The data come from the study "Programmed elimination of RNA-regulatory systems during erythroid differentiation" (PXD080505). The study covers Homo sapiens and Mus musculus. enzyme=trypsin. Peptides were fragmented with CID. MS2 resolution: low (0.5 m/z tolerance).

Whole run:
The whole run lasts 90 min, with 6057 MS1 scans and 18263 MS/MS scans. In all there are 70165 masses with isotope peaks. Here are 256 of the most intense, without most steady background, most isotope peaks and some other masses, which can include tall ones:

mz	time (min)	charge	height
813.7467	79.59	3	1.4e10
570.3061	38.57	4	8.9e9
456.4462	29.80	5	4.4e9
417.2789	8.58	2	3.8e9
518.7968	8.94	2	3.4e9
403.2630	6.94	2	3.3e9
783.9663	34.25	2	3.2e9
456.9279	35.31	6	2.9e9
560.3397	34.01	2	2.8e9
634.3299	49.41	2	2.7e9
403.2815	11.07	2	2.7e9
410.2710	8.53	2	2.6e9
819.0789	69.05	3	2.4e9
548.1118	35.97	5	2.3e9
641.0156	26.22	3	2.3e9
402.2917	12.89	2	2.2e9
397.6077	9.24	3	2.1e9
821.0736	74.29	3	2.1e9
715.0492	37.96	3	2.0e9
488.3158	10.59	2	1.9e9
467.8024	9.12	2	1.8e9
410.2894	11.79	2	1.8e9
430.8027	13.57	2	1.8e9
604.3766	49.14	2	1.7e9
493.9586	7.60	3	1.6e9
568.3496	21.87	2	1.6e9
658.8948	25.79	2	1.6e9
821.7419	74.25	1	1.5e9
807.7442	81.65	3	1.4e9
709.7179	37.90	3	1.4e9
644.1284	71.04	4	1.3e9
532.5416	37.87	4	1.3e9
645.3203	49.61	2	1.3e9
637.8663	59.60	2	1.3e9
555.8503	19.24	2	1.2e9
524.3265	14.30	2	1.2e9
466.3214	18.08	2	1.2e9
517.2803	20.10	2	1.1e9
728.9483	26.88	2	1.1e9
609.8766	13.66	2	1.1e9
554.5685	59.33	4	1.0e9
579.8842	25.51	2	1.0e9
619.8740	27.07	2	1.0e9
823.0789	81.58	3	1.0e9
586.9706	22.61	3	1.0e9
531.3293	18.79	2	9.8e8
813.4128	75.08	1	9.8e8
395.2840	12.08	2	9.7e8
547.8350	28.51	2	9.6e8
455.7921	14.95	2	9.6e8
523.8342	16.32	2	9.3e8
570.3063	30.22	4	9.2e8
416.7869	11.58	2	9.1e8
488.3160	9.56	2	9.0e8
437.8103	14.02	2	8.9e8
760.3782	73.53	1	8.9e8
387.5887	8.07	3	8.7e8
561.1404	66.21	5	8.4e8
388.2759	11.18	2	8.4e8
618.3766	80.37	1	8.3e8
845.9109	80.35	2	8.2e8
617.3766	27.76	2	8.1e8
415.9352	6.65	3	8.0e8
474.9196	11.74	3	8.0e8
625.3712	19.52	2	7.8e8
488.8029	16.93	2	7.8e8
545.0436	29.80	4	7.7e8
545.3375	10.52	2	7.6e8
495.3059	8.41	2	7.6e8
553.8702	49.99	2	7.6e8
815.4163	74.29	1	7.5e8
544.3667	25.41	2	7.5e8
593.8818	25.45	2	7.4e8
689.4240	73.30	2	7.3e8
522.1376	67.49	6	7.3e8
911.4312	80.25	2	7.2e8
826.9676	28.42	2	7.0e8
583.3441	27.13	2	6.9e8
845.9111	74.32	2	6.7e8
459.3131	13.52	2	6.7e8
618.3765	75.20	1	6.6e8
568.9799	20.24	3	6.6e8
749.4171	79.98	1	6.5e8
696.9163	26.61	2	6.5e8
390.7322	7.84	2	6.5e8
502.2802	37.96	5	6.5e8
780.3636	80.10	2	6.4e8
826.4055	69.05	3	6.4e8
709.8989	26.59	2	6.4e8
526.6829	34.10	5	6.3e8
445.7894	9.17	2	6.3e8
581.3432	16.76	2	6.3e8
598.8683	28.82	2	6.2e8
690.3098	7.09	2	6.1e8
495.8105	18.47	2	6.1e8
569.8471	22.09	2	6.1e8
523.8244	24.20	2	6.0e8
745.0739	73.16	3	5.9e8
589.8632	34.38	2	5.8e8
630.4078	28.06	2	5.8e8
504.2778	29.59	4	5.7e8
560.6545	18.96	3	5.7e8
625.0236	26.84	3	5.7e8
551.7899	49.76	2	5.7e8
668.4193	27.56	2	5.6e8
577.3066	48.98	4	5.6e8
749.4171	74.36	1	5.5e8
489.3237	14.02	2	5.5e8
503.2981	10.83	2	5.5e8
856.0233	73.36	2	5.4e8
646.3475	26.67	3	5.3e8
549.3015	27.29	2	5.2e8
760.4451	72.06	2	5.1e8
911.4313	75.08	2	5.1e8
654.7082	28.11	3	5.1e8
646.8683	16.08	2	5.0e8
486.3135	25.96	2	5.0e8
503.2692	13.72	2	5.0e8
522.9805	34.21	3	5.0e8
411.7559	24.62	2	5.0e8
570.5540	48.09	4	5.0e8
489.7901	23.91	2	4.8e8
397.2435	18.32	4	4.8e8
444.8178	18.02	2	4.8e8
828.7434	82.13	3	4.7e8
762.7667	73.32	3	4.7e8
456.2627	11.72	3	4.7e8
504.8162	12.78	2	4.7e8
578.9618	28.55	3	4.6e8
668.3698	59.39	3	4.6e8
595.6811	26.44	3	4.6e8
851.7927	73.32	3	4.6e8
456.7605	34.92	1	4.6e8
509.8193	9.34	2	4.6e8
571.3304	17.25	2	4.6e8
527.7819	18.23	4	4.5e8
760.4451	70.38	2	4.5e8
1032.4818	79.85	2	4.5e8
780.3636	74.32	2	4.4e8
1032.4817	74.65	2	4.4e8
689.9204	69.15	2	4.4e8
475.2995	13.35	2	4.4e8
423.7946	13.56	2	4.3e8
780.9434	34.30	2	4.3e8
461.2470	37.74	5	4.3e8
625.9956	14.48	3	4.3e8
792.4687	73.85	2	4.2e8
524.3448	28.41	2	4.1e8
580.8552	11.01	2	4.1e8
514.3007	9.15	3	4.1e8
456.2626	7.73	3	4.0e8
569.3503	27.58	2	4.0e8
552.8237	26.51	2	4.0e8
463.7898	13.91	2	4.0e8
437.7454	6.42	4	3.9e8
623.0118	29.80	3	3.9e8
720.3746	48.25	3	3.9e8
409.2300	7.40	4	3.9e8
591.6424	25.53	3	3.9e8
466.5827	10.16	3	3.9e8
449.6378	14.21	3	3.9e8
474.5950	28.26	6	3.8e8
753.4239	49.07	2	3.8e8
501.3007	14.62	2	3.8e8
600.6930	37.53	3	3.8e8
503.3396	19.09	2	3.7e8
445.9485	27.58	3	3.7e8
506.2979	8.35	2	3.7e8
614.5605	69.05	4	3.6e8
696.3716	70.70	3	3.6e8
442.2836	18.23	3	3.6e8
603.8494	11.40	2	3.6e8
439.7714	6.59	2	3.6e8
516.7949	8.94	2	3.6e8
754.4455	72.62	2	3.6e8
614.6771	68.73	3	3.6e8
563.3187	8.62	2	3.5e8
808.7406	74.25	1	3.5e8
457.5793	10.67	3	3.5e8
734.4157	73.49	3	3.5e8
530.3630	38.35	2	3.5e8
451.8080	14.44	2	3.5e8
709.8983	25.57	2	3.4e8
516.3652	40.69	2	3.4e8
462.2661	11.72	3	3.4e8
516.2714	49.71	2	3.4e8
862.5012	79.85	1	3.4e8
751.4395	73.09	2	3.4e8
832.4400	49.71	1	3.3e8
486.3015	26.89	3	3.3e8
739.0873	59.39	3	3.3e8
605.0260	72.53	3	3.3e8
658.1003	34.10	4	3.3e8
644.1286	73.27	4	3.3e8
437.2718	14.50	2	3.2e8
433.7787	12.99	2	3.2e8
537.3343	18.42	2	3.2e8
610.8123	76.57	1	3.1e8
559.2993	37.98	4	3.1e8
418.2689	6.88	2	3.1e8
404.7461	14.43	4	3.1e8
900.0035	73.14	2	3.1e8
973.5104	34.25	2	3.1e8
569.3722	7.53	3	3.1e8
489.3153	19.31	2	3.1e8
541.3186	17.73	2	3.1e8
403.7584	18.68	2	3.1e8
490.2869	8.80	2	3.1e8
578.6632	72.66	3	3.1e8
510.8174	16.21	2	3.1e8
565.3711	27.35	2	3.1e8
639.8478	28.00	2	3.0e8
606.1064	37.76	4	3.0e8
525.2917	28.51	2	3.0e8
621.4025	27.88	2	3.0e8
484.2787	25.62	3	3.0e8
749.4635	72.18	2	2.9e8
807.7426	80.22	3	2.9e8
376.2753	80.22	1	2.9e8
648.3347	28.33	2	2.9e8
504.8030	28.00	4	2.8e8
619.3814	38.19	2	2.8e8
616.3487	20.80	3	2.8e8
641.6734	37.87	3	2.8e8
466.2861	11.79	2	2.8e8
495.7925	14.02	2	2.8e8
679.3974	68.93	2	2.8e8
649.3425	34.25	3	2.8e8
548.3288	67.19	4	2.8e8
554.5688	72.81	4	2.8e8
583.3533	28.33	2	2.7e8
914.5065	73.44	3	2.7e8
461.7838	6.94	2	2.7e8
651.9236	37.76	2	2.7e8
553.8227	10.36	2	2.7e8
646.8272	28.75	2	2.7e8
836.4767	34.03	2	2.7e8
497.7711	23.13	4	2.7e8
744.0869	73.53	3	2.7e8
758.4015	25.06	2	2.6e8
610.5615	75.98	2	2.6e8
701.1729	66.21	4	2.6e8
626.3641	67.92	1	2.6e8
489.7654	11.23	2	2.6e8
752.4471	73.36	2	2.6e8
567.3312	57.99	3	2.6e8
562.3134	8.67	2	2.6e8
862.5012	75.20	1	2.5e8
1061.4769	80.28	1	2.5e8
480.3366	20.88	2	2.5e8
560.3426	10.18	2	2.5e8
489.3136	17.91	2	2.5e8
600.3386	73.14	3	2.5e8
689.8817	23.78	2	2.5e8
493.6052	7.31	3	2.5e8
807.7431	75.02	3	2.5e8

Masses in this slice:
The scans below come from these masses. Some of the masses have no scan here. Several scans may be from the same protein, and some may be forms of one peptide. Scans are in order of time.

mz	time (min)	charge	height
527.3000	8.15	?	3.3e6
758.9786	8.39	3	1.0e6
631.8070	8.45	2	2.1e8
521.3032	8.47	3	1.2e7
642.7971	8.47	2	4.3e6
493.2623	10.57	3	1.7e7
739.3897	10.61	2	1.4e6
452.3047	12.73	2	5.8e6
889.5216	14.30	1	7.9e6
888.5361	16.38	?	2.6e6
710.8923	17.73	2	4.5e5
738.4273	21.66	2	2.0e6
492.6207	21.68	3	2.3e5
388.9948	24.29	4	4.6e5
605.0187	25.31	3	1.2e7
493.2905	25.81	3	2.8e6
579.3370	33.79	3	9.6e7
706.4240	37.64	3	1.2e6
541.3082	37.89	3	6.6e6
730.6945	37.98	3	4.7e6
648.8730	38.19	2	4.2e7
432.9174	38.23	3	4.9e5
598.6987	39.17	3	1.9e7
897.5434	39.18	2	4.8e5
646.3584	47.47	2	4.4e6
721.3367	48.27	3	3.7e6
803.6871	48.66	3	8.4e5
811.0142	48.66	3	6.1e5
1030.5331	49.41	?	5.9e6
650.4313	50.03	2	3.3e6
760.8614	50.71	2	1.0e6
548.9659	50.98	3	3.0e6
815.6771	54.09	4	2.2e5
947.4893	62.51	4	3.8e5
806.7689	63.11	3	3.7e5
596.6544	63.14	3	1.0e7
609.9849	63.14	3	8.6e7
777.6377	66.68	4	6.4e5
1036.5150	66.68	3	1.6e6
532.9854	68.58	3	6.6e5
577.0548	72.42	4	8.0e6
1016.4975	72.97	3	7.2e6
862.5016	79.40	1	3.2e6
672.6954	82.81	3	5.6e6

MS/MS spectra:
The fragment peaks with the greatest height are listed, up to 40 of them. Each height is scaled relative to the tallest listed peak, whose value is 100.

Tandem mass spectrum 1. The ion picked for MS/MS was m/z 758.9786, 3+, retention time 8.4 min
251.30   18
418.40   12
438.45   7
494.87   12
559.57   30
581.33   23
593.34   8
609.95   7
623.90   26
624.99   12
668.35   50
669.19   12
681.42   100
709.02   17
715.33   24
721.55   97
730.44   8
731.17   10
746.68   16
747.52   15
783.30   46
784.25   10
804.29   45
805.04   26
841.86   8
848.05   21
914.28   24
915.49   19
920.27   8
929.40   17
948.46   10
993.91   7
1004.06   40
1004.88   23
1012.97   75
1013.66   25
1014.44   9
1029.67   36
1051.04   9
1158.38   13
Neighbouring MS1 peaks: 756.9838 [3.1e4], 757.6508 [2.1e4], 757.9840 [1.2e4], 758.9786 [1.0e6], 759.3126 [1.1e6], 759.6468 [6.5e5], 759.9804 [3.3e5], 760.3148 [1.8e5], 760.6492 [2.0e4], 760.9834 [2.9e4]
Ion assignments: 418.40 y3, 581.33 y4, 668.35 y5, 783.30 y6, 914.28 y7, 1029.67 y8, 1158.38 y9, 709.02 y11^2, 841.86 y13^2, 948.46 y15^2, 1012.97 y16^2, 721.55 y17^3, 251.30 b2, 593.34 b5, 730.44 b6, 494.87 b8^2, 559.57 b9^2, 623.90 b10^2, 681.42 b11^2, 746.68 b12^2, 804.29 b13^2, 848.05 b14^2, 929.40 b15^2, 1051.04 b17^2, 1004.06 y16-18^2, 920.27 b15-18^2, 669.19 y5 isotope, 784.25 y6 isotope
Possible sequences: {"IHENVHEEEEDMDSYQDR": "99%"}

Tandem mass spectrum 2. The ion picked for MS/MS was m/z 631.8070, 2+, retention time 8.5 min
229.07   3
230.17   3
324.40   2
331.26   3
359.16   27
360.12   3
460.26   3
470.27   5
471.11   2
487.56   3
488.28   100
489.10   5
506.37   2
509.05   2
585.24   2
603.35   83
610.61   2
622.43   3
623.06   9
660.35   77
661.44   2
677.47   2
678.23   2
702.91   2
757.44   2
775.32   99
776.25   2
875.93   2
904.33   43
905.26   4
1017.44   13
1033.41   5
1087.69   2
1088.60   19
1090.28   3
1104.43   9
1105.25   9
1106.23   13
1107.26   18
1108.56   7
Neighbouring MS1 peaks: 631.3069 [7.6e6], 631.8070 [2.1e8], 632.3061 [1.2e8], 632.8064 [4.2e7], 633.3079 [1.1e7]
Ion assignments: 603.35 y5, 660.35 y6, 775.32 y7, 1017.44 b7, 1088.60 b8, 229.07 y2-17, 331.26 a1, 460.26 a2, 359.16 b1 or y3, 488.28 y4 or b2, 904.33 y8 or b6, 623.06 p-18^2, 661.44 y6 isotope, 776.25 y7 isotope
Possible sequences: {"(tmt)-EEDGDELAR": "99%"}

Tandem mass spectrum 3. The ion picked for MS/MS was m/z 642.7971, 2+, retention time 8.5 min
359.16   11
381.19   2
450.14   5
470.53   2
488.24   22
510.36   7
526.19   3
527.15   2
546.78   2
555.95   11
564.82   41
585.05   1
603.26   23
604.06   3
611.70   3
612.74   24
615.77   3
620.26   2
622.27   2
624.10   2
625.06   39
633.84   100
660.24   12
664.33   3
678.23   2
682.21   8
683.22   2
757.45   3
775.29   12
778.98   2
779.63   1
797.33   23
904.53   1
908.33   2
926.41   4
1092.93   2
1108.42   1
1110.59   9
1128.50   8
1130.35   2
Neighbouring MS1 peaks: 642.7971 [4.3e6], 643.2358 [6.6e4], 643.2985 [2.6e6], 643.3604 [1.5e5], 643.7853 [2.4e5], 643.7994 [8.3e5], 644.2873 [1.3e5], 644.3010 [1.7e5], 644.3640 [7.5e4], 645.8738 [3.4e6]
Ion assignments: nothing assigned
Possible sequences: none found

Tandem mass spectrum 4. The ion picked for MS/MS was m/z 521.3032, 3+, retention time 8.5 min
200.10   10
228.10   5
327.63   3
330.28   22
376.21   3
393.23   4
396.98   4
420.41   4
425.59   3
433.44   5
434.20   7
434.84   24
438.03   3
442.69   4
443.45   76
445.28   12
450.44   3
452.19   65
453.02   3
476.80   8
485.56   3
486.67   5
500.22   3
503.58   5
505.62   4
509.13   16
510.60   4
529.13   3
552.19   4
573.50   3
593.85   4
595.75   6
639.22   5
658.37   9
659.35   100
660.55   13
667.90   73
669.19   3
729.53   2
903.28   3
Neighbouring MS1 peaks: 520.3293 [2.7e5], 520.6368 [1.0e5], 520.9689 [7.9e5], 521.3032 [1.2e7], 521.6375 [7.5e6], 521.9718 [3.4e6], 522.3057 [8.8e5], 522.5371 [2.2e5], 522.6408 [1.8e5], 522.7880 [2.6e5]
Ion assignments: 376.21 y1, 659.35 y4, 330.28 y4^2, 509.13 y5^2, 595.75 y7^2, 667.90 y9^2, 228.10 b2, 452.19 b7^2, 593.85 b10^2, 443.45 b7-18^2, 200.10 a2, 660.55 y4 isotope
Possible sequences: {"NIGSSSK(tmt)PGEK(tmt)": "99%"}

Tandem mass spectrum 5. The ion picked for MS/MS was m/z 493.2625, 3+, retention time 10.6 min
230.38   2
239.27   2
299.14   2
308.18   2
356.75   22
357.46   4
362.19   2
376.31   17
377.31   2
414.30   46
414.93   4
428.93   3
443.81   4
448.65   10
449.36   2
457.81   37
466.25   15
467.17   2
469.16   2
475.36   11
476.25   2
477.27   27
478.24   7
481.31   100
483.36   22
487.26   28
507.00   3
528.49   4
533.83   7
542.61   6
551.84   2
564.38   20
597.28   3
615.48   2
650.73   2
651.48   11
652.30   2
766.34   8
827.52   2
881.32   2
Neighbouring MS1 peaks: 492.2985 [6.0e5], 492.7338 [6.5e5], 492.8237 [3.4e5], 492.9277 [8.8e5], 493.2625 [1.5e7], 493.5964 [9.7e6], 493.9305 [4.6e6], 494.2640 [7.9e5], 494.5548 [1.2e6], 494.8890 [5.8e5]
Ion assignments: 376.31 y1, 477.27 y2, 239.27 y2^2, 564.38 y3, 651.48 y4, 766.34 y5, 881.32 y6, 507.00 y7^2, 466.25 b2, 597.28 b3, 356.75 b4^2, 414.30 b5^2, 457.81 b6^2, 448.65 b6-18^2, 487.26 p-18^3, 377.31 y1 isotope, 467.17 b2 isotope, 478.24 y2 isotope, 652.30 y4 isotope
Possible sequences: {"(tmt)-VHMDDSSTK(tmt)": "99%"}

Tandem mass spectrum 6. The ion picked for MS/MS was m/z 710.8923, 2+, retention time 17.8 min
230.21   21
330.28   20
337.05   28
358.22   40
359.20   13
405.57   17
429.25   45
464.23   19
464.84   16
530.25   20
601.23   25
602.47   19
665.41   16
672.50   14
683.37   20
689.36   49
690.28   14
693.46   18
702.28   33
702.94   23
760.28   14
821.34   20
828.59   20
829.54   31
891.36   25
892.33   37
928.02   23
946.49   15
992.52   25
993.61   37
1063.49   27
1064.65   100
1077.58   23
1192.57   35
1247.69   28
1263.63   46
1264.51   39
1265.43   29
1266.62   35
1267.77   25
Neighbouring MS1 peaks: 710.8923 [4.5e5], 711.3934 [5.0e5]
Ion assignments: 891.36 y9, 992.52 y10, 1063.49 y11, 358.22 b1, 429.25 b2, 530.25 b3, 601.23 b4, 672.50 b5, 330.28 a1, 702.28 p-18^2, 359.20 b1 isotope
Possible sequences: {"(tmt)-QATAASSVMVAR": "90%"}

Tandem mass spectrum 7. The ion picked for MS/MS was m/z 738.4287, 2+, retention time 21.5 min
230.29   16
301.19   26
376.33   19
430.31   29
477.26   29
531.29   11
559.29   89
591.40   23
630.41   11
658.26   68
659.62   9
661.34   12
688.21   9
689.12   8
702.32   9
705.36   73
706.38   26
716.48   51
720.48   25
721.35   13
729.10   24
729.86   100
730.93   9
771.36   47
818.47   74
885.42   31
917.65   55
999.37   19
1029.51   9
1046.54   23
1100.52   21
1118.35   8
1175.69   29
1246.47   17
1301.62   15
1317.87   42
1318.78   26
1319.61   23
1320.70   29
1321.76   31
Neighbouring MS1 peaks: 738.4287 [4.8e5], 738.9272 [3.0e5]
Ion assignments: 376.33 y1, 477.26 y2, 591.40 y3, 705.36 y4, 818.47 y5, 917.65 y6, 1046.54 y7, 1175.69 y8, 301.19 b1, 430.31 b2, 559.29 b3, 658.26 b4, 771.36 b5, 885.42 b6, 999.37 b7, 1100.52 b8, 1029.51 y7-17, 531.29 a3, 729.86 p-18^2, 706.38 y4 isotope
Possible sequences: {"(tmt)-AEEVINNTK(tmt)": "99%"}

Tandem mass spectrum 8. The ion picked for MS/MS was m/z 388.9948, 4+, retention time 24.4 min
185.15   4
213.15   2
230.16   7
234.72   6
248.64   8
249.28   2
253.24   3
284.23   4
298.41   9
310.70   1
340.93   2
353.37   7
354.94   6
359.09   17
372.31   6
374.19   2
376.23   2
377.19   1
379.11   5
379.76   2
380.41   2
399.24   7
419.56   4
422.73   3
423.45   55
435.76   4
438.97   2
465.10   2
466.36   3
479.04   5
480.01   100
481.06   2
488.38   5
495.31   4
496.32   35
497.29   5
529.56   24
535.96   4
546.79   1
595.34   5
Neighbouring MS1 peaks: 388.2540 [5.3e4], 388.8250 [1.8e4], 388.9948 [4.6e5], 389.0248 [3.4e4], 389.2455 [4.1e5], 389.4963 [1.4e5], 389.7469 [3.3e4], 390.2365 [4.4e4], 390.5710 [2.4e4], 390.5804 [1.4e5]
Ion assignments: 496.32 y4, 248.64 y4^2, 595.34 y5, 298.41 y5^2, 354.94 y6^2, 423.45 b3^2, 480.01 b4^2, 529.56 b5^2, 359.09 b1 or b2^2, 497.29 y4 isotope
Possible sequences: {"(tmt)-EK(tmt)ELVAHLR": "99%"}

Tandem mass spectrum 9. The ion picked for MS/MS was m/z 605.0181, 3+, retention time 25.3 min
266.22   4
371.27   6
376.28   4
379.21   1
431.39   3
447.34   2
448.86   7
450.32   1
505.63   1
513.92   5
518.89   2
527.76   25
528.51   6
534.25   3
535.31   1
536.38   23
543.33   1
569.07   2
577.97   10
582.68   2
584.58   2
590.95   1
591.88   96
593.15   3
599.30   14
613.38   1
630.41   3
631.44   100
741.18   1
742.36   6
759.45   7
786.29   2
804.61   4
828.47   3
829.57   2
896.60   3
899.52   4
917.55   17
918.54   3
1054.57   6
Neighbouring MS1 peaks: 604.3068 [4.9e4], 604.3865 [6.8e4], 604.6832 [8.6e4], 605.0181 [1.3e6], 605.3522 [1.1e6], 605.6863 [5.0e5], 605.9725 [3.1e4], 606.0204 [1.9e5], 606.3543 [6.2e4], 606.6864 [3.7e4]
Ion assignments: 376.28 y1, 447.34 y2, 534.25 y3, 631.44 y4, 759.45 y5, 896.60 y6, 448.86 y6^2, 917.55 b6, 1054.57 b7, 527.76 b7^2, 591.88 b8^2, 899.52 b6-18, 599.30 p-18^3, 918.54 b6 isotope
Possible sequences: {"(tmt)-TVIC(cam)TIHQPSAK(tmt)": "80%", "(tmt)-SIIC(cam)TIHQPSAK(tmt)": "15%"}
Another sequence also explains some of the peaks.

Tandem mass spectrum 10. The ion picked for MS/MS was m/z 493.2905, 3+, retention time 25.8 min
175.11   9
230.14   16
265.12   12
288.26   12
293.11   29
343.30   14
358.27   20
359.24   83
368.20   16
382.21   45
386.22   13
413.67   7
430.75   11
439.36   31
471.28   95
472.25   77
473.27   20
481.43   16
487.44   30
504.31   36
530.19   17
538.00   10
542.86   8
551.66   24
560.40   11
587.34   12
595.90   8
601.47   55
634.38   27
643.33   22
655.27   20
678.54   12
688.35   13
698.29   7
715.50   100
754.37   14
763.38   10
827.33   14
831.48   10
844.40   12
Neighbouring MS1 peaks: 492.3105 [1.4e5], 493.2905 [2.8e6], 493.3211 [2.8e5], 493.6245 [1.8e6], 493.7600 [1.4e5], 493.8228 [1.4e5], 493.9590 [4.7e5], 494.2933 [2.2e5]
Ion assignments: 175.11 y1, 288.26 y2, 359.24 y3, 601.47 y5, 715.50 y6, 358.27 y6^2, 844.40 y7, 471.28 b2, 634.38 b3, 763.38 b4, 382.21 b4^2, 439.36 b5^2, 560.40 b7^2, 595.90 b8^2, 698.29 y6-17, 413.67 y7-18^2, 643.33 b9-18^2, 487.44 p-18^3
Possible sequences: {"LK(tmt)YENELALR": "99%"}

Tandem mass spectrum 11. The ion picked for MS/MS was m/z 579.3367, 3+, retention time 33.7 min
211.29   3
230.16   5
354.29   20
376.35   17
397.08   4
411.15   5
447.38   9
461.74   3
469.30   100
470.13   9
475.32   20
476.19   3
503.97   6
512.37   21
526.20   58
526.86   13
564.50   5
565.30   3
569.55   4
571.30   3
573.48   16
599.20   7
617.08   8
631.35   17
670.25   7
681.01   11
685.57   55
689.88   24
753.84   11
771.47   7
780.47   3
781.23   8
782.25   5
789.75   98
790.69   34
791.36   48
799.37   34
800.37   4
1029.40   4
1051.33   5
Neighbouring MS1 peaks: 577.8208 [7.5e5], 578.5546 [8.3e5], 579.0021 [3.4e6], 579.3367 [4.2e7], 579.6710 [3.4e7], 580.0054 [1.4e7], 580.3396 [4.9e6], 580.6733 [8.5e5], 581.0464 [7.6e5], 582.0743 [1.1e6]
Ion assignments: 376.35 y1, 475.32 y2, 685.57 y4, 469.30 y6^2, 569.55 y8^2, 689.88 y10^2, 599.20 b3, 670.25 b4, 799.37 b5, 1051.33 b7, 526.20 b7^2, 631.35 b9^2, 681.01 b10^2 or y10-18^2, 573.48 p-18^3, 476.19 y2 isotope, 800.37 b5 isotope
Possible sequences: {"(tmt)-QLQAETEPIVK(tmt) plus a sodium ion in place of a proton (+21.982 Da), site not determined": "90%"}

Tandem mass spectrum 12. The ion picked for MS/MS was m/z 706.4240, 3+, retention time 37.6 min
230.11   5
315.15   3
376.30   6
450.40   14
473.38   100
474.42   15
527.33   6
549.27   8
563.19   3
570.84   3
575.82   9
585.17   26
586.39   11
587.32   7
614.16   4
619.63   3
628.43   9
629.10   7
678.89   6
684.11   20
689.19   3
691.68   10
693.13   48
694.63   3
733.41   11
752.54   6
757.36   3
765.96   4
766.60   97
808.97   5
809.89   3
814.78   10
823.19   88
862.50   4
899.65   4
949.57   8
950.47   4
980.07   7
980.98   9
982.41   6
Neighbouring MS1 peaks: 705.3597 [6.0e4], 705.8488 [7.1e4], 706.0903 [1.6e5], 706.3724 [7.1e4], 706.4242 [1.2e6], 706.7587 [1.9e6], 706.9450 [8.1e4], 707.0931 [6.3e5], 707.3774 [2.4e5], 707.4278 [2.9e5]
Ion assignments: 376.30 y1, 473.38 y2, 586.39 y3, 733.41 y4, 862.50 y5, 949.57 y6, 765.96 y12^2, 899.65 b4, 450.40 b4^2, 549.27 b6^2, 585.17 b7^2, 628.43 b8^2, 693.13 b9^2, 766.60 b10^2, 823.19 b11^2, 575.82 b7-18^2, 684.11 b9-18^2, 474.42 y2 isotope, 950.47 y6 isotope
Possible sequences: {"(tmt)-K(tmt)TPNPTASEFIPK(tmt)": "99%"}

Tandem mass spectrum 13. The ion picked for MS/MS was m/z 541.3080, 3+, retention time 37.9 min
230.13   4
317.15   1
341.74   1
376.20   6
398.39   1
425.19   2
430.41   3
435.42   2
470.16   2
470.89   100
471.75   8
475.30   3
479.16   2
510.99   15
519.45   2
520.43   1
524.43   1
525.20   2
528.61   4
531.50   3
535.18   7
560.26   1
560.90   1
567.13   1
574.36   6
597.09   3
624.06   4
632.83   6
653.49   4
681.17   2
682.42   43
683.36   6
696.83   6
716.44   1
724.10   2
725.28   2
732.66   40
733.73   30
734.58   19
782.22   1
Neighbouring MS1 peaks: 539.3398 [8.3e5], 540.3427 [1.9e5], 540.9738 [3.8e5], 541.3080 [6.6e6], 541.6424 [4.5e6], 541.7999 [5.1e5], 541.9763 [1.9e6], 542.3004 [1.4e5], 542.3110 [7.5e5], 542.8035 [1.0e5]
Ion assignments: nothing assigned
Possible sequences: no reliable match

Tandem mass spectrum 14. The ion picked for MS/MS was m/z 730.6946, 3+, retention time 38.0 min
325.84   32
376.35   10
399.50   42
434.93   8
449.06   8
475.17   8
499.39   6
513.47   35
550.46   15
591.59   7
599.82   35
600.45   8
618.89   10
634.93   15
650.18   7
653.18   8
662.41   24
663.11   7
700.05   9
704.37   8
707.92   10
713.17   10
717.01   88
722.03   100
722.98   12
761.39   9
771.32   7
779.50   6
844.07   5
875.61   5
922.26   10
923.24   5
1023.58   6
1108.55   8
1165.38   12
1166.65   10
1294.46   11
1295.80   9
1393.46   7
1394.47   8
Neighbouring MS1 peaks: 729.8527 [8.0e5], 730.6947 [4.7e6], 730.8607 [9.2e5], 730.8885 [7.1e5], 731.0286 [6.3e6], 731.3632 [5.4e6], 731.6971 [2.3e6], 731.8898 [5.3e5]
Ion assignments: 922.26 y7, 1108.55 y9, 1165.38 y10, 1294.46 y11, 1393.46 y12, 650.18 b4, 325.84 b4^2, 399.50 b5^2, 449.06 b6^2, 634.93 b10^2, 844.07 b13^2, 513.47 b7^2 or b3, 923.24 y7 isotope, 1394.47 y12 isotope
Possible sequences: {"(tmt)-AVLHFVEGGEC(cam)EEETVR": "99%"}

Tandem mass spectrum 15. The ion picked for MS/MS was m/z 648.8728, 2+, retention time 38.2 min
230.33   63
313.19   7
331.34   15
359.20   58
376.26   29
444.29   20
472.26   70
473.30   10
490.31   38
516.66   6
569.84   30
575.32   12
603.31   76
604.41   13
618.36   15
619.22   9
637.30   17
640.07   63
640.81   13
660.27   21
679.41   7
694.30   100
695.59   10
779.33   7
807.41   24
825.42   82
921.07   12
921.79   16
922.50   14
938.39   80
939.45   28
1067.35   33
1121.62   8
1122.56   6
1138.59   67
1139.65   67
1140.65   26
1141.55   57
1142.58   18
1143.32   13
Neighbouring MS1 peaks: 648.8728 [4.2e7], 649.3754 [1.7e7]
Ion assignments: 376.26 y1, 490.31 y2, 637.30 y3, 694.30 y4, 825.42 y5, 938.39 y6, 359.20 b1, 472.26 b2, 603.31 b3, 660.27 b4, 807.41 b5, 331.34 a1, 444.29 a2, 575.32 a3, 779.33 a5, 640.07 p-18^2, 640.81 p-17^2, 604.41 b3 isotope, 939.45 y6 isotope
Possible sequences: {"(tmt)-ELMGFNK(tmt)": "99%"}

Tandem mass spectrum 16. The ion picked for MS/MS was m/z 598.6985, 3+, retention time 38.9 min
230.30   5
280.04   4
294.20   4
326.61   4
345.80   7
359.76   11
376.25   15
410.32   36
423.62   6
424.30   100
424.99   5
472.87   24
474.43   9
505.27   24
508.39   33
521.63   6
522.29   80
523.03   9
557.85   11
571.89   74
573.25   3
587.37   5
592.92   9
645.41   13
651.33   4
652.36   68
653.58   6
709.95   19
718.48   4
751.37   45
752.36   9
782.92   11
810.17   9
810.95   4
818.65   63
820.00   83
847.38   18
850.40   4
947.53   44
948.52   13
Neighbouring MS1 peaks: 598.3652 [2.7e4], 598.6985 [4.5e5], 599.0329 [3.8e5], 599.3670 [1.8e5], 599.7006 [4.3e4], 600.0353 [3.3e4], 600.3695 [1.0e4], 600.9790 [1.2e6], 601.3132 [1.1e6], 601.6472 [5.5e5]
Ion assignments: 376.25 y1, 505.27 y2, 652.36 y3, 326.61 y3^2, 751.37 y4, 850.40 y5, 947.53 y6, 474.43 y6^2, 587.37 b1, 294.20 b1^2, 718.48 b2, 359.76 b2^2, 847.38 b3, 424.30 b3^2, 472.87 b4^2, 522.29 b5^2, 571.89 b6^2, 645.41 b7^2, 709.95 b8^2, 592.92 p-18^3, 752.36 y4 isotope, 948.52 y6 isotope
Possible sequences: {"(tmt)-K(tmt)MEPVVFEK(tmt)": "99%"}

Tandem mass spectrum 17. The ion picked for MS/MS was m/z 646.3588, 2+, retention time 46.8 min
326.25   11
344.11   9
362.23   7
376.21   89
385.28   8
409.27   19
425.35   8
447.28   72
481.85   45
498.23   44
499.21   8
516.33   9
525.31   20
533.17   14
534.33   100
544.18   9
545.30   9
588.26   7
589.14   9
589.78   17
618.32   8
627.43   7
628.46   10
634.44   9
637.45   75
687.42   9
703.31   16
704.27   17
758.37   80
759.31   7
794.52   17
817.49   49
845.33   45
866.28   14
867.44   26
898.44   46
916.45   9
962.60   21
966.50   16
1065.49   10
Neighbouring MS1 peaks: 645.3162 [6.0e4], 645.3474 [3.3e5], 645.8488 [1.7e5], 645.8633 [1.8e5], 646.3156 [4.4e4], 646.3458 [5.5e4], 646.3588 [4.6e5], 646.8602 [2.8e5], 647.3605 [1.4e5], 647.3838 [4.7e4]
Ion assignments: 376.21 y1, 447.28 y2, 534.33 y3, 794.52 y5, 962.60 y7, 481.85 y7^2, 525.31 y8^2, 589.78 y9^2, 498.23 b5, 758.37 b7, 845.33 b8, 916.45 b9, 409.27 b4-18, 627.43 b6-18, 898.44 b9-18, 516.33 y3-18 or y8-18^2, 637.45 p-18^2, 499.21 b5 isotope, 759.31 b7 isotope
Possible sequences: {"(ac)-AESPAFLSAK(tmt)": "99%"}

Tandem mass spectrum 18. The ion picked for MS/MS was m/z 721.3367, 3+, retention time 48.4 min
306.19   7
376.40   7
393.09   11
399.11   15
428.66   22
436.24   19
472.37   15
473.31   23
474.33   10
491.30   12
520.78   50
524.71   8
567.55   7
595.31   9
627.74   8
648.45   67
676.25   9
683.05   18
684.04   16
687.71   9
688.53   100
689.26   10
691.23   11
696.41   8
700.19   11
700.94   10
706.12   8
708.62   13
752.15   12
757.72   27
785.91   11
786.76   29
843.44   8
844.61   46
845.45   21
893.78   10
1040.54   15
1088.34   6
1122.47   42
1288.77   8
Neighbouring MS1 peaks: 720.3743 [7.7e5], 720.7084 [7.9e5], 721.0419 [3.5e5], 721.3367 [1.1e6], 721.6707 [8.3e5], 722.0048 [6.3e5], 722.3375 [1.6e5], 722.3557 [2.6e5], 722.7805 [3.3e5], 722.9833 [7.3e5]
Ion assignments: 436.24 y3, 648.45 y5, 428.66 y7^2, 472.37 y8^2, 1040.54 y9, 520.78 y9^2, 393.09 b1, 595.31 b3, 1122.47 b7, 757.72 b11^2, 567.55 a3, 696.41 a4
Possible sequences: {"(tmt)-YMAEPWDPSHAPDNFR": "99%"}

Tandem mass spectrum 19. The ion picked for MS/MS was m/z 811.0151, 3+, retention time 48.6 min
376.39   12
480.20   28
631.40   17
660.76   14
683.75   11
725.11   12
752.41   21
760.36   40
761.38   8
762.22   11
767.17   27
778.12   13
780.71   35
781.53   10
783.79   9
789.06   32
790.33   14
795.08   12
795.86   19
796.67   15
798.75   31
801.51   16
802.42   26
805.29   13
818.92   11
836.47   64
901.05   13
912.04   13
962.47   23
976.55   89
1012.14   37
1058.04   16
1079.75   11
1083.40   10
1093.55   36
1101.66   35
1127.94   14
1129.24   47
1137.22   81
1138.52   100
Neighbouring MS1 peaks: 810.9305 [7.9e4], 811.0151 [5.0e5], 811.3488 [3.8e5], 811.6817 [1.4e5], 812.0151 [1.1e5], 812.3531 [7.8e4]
Ion assignments: nothing assigned
Possible sequences: unidentified

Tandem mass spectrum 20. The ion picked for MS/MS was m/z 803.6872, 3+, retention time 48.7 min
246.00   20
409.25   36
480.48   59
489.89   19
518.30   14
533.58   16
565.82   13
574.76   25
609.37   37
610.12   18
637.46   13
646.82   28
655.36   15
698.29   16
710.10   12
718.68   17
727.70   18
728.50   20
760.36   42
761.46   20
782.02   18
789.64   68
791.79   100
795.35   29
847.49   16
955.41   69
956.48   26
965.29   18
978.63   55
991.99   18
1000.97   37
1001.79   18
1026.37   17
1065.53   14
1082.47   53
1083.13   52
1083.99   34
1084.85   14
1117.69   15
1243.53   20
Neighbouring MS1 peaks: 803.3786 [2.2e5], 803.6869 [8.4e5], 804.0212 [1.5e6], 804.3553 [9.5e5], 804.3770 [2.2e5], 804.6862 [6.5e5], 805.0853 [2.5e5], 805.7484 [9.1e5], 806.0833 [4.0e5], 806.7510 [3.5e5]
Ion assignments: 246.00 y2, 409.25 y3, 480.48 y4, 609.37 y5, 795.35 y6, 955.41 y7, 1026.37 y8, 1243.53 y10, 782.02 y13^2, 518.30 b3, 760.36 b5, 847.49 b6, 978.63 b7, 489.89 b7^2, 1065.53 b8, 727.70 b12^2, 965.29 b15^2, 1000.97 b16^2, 1082.47 b17^2, 574.76 b9-18^2, 991.99 b16-18^2, 761.46 b5 isotope, 956.48 y7 isotope
Possible sequences: {"(tmt)-SSNLESMSTC(cam)GAC(cam)WEAYAR": "99%"}

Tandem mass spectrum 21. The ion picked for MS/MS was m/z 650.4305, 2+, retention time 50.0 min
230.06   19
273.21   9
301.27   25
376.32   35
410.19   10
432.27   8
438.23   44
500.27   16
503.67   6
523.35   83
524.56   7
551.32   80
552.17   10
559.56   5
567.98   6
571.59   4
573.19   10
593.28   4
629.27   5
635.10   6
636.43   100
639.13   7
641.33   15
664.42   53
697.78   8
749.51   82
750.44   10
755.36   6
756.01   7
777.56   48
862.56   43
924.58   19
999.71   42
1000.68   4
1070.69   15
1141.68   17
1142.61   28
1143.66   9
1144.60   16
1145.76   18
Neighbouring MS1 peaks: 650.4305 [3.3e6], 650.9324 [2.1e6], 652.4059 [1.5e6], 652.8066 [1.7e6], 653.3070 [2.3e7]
Ion assignments: 376.32 y1, 636.43 y3, 749.51 y4, 862.56 y5, 432.27 y5^2, 999.71 y6, 500.27 y6^2, 301.27 b1, 438.23 b2, 551.32 b3, 664.42 b4, 777.56 b5, 924.58 b6, 273.21 a1, 410.19 a2, 523.35 y2 or a3, 641.33 p-18^2, 552.17 b3 isotope, 750.44 y4 isotope, 1000.68 y6 isotope
Possible sequences: {"(tmt)-AHLILFK(tmt)": "98%"}

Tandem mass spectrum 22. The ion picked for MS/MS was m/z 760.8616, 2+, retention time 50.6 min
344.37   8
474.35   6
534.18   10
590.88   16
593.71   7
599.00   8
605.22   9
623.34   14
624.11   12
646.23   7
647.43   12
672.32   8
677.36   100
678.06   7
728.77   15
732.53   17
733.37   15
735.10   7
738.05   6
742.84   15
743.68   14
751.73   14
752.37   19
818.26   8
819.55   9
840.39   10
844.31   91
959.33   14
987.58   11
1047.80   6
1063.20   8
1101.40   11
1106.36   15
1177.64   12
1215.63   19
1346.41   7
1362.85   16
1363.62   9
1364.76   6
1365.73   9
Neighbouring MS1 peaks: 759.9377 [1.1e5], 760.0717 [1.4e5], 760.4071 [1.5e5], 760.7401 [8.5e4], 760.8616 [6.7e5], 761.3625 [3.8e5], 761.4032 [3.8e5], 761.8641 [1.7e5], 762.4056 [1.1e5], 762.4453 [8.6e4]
Ion assignments: 534.18 y4, 844.31 y6, 959.33 y7, 1106.36 y8, 1177.64 y9, 344.37 b1, 677.36 b4, 840.39 b5, 987.58 b6, 1101.40 b7, 1215.63 b8, 1346.41 b9, 751.73 p-18^2
Possible sequences: {"(tmt)-NAFDYFNNMR": "99%"}

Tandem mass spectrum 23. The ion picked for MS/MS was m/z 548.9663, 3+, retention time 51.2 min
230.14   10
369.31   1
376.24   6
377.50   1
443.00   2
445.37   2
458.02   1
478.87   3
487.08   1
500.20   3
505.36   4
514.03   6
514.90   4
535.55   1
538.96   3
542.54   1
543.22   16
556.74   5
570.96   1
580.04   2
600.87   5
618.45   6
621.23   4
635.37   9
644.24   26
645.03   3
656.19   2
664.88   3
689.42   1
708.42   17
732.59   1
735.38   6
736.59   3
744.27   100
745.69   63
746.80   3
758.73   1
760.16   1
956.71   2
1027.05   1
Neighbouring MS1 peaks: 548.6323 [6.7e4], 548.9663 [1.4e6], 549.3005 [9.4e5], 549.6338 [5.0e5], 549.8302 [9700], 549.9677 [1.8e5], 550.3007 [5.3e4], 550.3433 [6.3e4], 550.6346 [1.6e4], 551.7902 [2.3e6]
Ion assignments: nothing assigned
Possible sequences: unknown

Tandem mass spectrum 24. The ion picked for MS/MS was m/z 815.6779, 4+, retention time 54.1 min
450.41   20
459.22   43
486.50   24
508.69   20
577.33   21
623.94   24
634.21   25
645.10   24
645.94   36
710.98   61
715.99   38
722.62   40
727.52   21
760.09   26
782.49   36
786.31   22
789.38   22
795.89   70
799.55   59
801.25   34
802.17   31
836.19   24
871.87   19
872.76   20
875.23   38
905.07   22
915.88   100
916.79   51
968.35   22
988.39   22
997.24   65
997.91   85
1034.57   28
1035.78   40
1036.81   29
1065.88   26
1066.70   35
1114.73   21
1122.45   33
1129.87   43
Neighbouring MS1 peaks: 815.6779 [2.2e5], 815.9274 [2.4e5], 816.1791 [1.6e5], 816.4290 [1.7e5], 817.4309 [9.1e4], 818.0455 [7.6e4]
Ion assignments: 875.23 y5, 836.19 y10^2, 915.88 y11^2, 997.91 y12^2, 1065.88 y13^2, 710.98 y13^3, 1122.45 y14^2, 872.76 y18^3, 968.35 y21^3, 459.22 b2, 634.21 b10^2, 786.31 b12-18^2, 795.89 b12^2 or b17^3
Possible sequences: {"(tmt)-QTSVGNTVLHYC(cam)SMYGK(tmt)PEC(cam)LK(tmt)": "90%"}

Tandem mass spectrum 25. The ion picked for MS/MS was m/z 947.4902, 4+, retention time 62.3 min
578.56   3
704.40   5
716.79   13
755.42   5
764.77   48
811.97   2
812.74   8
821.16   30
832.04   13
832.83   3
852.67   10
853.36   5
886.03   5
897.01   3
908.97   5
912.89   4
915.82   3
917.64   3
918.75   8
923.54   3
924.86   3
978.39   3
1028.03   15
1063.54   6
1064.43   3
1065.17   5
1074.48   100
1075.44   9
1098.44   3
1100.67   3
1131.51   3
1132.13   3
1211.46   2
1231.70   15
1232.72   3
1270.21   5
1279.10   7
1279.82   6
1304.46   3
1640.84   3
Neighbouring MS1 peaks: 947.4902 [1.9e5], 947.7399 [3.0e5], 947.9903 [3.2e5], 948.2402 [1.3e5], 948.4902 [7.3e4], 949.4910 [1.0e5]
Ion assignments: 578.56 y3, 704.40 b5, 1100.67 b9, 912.89 b16^2, 764.77 y11^2 or b13^2, 821.16 y12^2 or b14^2, 1074.48 y18^2 or b20^2, 1231.70 b10 or y9-17
Possible sequences: {"(tmt)-TGTSQPNGQMPQAIPSAGPPLQEAQTQIETTK(tmt) + a sodium ion in place of a proton (+21.982 Da) (site open)": "40%"}

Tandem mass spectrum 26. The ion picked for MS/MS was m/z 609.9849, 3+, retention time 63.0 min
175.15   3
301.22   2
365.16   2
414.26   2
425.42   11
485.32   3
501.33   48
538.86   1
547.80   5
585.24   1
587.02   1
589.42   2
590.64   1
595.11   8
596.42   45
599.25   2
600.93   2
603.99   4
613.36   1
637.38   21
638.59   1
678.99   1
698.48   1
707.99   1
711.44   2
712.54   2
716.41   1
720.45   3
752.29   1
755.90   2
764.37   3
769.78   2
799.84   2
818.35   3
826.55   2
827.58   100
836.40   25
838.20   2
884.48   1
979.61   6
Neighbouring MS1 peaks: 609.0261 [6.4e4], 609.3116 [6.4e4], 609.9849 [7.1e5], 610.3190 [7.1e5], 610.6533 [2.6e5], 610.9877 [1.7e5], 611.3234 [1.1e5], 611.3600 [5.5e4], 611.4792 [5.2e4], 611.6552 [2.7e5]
Ion assignments: 175.15 y1, 637.38 y5, 501.33 y9^2, 764.37 y14^2, 485.32 b3, 596.42 b10^2, 720.45 b12^2, 818.35 b14-18^2, 827.58 b14^2 or b6, 603.99 p-18^3
Possible sequences: {"(tmt)-ALAQVDGVADFTVDR with a sodium ion in place of a proton (+21.982 Da) (unlocalised)": "90%"}

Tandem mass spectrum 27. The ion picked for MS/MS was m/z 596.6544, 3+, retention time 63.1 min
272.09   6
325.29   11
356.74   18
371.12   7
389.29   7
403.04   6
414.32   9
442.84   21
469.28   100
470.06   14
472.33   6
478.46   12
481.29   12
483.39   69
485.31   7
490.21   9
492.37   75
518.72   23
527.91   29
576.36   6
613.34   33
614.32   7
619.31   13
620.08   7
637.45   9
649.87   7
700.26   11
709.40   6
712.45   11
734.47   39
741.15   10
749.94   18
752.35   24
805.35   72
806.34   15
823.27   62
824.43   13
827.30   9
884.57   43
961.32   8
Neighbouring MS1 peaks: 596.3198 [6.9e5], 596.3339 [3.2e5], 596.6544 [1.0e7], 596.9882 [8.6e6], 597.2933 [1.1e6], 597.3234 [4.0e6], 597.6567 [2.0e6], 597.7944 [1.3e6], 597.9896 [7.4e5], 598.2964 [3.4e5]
Ion assignments: nothing assigned
Possible sequences: not identified

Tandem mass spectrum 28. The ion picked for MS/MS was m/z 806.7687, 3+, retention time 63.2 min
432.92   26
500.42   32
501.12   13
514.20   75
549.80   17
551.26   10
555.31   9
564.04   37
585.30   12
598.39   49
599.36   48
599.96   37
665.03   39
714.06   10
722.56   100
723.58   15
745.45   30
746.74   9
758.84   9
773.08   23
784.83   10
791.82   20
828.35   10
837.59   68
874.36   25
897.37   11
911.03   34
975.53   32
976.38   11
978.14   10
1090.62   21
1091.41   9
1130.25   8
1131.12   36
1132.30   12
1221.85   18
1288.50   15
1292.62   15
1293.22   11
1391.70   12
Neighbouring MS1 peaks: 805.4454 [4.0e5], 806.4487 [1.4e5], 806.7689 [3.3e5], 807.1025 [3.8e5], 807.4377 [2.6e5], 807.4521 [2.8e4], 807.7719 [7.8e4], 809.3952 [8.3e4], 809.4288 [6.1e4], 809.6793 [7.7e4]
Ion assignments: 598.39 y6, 745.45 y7, 874.36 y8, 975.53 y9, 1090.62 y10, 1292.62 y12, 1391.70 y13, 432.92 b3^2, 514.20 b4^2, 564.04 b5^2, 665.03 b7^2, 773.08 b9^2, 837.59 b10^2, 911.03 b11^2, 828.35 b10-18^2, 722.56 b8^2 or a2, 976.38 y9 isotope
Possible sequences: {"(tmt)-K(tmt)YNYVAMDTEFPGVVAR": "99%"}

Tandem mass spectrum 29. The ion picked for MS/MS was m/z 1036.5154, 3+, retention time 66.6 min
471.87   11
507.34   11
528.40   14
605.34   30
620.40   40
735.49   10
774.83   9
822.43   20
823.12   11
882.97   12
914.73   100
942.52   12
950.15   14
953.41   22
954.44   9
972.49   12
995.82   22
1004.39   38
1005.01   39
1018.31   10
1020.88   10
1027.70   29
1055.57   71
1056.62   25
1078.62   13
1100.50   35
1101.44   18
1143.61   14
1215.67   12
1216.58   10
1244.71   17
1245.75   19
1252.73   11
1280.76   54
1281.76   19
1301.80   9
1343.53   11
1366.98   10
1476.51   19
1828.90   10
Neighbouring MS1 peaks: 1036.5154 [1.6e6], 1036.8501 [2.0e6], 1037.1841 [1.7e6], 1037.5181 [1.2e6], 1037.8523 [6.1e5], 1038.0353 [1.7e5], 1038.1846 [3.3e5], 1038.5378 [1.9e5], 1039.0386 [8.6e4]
Ion assignments: 507.34 y2, 620.40 y3, 735.49 y4, 822.43 y5, 953.41 y6, 1100.50 y7, 1215.67 y8, 1343.53 y9, 914.73 y14^2, 950.15 y15^2, 942.52 b6, 471.87 b6^2, 1055.57 b7, 528.40 b7^2, 605.34 b9^2, 1280.76 b10, 774.83 b13^2, 882.97 b15^2, 1004.39 b17^2, 1143.61 b19^2, 1244.71 b21^2, 1366.98 b23^2, 1252.73 a10, 995.82 b17-18^2 or b17-17^2, 1018.31 y17-18^2 or y17-17^2, 954.44 y6 isotope, 1056.62 b7 isotope, 1101.44 y7 isotope, 1216.58 y8 isotope, 1281.76 b10 isotope
Possible sequences: {"(tmt)-RQENQGLPGAPGNSEQDFMSDLMK(tmt)": "99%"}

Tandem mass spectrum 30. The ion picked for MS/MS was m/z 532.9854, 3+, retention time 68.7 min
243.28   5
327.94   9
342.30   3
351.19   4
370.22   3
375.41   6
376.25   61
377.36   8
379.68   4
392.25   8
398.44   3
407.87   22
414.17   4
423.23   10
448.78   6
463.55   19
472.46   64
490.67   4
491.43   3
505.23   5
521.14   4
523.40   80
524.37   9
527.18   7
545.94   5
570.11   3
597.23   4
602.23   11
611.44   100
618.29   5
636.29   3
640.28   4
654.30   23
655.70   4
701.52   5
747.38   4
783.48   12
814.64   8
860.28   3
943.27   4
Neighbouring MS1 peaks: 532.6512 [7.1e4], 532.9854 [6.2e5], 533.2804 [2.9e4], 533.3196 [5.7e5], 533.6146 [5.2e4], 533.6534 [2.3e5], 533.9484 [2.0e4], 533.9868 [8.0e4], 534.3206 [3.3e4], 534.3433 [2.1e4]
Ion assignments: 376.25 y1, 523.40 y2, 654.30 y3, 327.94 y3^2, 783.48 y4, 392.25 y4^2, 448.78 y5^2, 701.52 b4, 351.19 b4^2, 814.64 b5, 407.87 b5^2, 472.46 b6^2, 611.44 b8^2, 463.55 b6-18^2, 602.23 b8-18^2, 377.36 y1 isotope, 524.37 y2 isotope
Possible sequences: {"K(tmt)ETLLEMFK(tmt)": "65%", "(tmt)-KETLLEMFK(tmt)": "25%"}
Too few site-determining ions to place the modification firmly.

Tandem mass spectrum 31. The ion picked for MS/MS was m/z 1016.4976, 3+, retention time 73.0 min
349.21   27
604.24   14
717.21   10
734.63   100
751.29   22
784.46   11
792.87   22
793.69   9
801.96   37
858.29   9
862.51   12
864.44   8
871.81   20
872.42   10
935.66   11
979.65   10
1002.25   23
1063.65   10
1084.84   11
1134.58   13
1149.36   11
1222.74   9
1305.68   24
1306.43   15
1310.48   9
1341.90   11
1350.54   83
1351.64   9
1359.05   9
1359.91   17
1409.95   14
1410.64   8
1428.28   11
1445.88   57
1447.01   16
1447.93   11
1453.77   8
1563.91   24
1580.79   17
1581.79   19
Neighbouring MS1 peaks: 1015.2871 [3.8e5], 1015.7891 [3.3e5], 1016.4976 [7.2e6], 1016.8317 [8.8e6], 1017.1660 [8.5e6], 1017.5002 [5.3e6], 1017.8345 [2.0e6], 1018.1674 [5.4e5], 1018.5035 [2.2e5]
Ion assignments: 349.21 y3, 751.29 y7, 1305.68 y13, 1580.79 y15, 1222.74 y23^2, 1359.05 y26^2, 604.24 b4, 864.44 b6, 935.66 b7, 1063.65 b8, 1134.58 b9, 734.63 b12^2, 871.81 b14^2, 1084.84 b19^2, 1149.36 b20^2, 1350.54 b24^2, 862.51 y8-18, 1428.28 b26-18^2, 1581.79 y15 isotope
Possible sequences: {"(tmt)-TSGELFAQAPVDQFPGTAVESVTDSSR + a sodium ion in place of a proton (+21.982 Da) (site open)": "40%"}

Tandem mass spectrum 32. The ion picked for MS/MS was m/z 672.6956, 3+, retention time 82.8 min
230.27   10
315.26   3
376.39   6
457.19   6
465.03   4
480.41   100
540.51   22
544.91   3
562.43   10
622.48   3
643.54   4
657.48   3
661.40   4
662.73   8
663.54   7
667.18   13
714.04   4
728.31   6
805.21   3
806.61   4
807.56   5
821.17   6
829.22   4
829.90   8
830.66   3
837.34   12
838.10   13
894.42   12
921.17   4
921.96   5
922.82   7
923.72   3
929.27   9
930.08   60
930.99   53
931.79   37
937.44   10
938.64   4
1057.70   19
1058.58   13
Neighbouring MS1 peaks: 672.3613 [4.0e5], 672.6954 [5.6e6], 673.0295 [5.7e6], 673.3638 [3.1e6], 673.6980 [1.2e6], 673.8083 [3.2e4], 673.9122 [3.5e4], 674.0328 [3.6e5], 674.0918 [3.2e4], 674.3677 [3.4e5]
Ion assignments: 376.39 y1, 562.43 y2, 937.44 y5, 837.34 y11^2, 457.19 b2, 643.54 b3, 540.51 b7^2, 821.17 b11^2, 315.26 a1, 938.64 y5 isotope
Possible sequences: {"(tmt)-LNWLSVDFNNWK(tmt) and a sodium ion in place of a proton (+21.982 Da), position not fixed by the fragments": "40%"}

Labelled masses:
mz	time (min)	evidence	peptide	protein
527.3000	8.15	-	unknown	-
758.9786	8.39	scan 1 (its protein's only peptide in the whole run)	IHENVHEEEEDMDSYQDR	Kif13b (rests on one peptide)
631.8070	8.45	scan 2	(tmt)-EEDGDELAR	Cpox
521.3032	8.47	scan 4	NIGSSSK(tmt)PGEK(tmt)	Cast
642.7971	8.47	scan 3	unknown	-
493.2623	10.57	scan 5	(tmt)-VHMDDSSTK(tmt)	Apbb1ip
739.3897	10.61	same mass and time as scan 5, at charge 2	(tmt)-VHMDDSSTK(tmt)	Apbb1ip
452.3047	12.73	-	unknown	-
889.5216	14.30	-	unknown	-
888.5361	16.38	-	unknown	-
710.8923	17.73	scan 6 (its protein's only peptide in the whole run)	(tmt)-QATAASSVMVAR	Dus2 (rests on one peptide)
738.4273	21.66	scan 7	(tmt)-AEEVINNTK(tmt)	Smc4
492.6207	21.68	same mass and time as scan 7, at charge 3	(tmt)-AEEVINNTK(tmt)	Smc4
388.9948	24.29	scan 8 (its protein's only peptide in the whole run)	(tmt)-EK(tmt)ELVAHLR	Tubgcp2 (rests on one peptide)
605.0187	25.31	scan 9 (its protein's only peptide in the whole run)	(tmt)-TVIC(cam)TIHQPSAK(tmt) (uncertain)	Abcg4, if the peptide is right (rests on one peptide)
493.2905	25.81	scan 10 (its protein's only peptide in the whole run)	LK(tmt)YENELALR	KRT13 of Homo sapiens (or a close relative), a contaminant (rests on one peptide)
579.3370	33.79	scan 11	(tmt)-QLQAETEPIVK(tmt) + a sodium ion in place of a proton (+21.982 Da) (site open)	Eif3e
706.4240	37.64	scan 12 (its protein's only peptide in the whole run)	(tmt)-K(tmt)TPNPTASEFIPK(tmt)	Pan3 (or a close relative) (rests on one peptide)
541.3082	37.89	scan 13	unknown	-
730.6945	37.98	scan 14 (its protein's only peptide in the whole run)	(tmt)-AVLHFVEGGEC(cam)EEETVR	Ifrd2 (rests on one peptide)
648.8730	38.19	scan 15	(tmt)-ELMGFNK(tmt)	Smc4
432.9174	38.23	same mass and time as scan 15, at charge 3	(tmt)-ELMGFNK(tmt)	Smc4
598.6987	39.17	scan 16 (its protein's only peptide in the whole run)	(tmt)-K(tmt)MEPVVFEK(tmt)	Smap2 (rests on one peptide)
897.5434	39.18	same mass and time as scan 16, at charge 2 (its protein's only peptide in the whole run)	(tmt)-K(tmt)MEPVVFEK(tmt)	Smap2 (rests on one peptide)
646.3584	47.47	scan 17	(ac)-AESPAFLSAK(tmt)	Armt1
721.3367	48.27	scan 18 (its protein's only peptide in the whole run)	(tmt)-YMAEPWDPSHAPDNFR	Slc12a4 (rests on one peptide)
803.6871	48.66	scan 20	(tmt)-SSNLESMSTC(cam)GAC(cam)WEAYAR	Armt1
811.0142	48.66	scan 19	unknown	-
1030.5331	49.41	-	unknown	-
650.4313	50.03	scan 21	(tmt)-AHLILFK(tmt)	Armt1 (or a close relative)
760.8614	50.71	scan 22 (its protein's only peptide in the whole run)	(tmt)-NAFDYFNNMR	Wdr44 (rests on one peptide)
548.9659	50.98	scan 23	unknown	-
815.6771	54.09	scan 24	(tmt)-QTSVGNTVLHYC(cam)SMYGK(tmt)PEC(cam)LK(tmt)	Asap1
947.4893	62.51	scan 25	(tmt)-TGTSQPNGQMPQAIPSAGPPLQEAQTQIETTK(tmt) + a sodium ion in place of a proton (+21.982 Da) (site open) (only a guess)	Apbb1ip, if the peptide is right
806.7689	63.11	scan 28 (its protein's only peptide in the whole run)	(tmt)-K(tmt)YNYVAMDTEFPGVVAR	Cnot7 (rests on one peptide)
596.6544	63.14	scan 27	unknown	-
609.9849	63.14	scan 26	(tmt)-ALAQVDGVADFTVDR with a sodium ion in place of a proton (+21.982 Da); the site is not settled	Cpox
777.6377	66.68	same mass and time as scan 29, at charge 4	(tmt)-RQENQGLPGAPGNSEQDFMSDLMK(tmt)	Apbb1ip
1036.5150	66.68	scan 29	(tmt)-RQENQGLPGAPGNSEQDFMSDLMK(tmt)	Apbb1ip
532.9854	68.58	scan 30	K(tmt)ETLLEMFK(tmt) (site uncertain)	Tars1
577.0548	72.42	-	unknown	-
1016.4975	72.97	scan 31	(tmt)-TSGELFAQAPVDQFPGTAVESVTDSSR with a sodium ion in place of a proton (+21.982 Da) (unlocalised) (only a guess)	Necap2, if the peptide is right
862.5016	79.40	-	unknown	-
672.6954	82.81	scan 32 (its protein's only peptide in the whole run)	(tmt)-LNWLSVDFNNWK(tmt) with a sodium ion in place of a proton (+21.982 Da) (unlocalised) (only a guess)	Ptges3, if the peptide is right (rests on one peptide)

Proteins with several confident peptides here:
- Scans 2 and 26: 2 peptides of Oxygen-dependent coproporphyrinogen-III oxidase, mitochondrial (Cpox, P36552). These scans cover residues 106-114 and 155-169 of its 443 residues.
- Scans 5 and 29: 2 peptides of Amyloid beta A4 precursor protein-binding family B member 1-interacting protein (Apbb1ip, Q8R5A3). These scans cover residues 185-193 and 637-660 of its 670 residues. Scan 25 may belong here too.
- Scans 7 and 15: 2 peptides of Structural maintenance of chromosomes protein 4 (Smc4, Q8CG47). These scans cover residues 482-488 and 967-975 of its 1286 residues.
- Scans 17, 20 and 21: 3 peptides of Damage-control phosphatase ARMT1 (Armt1, A6H630). These scans cover residues 2-11, 304-322 and 357-363 of its 439 residues. 1 of the peptides could also come from a close relative.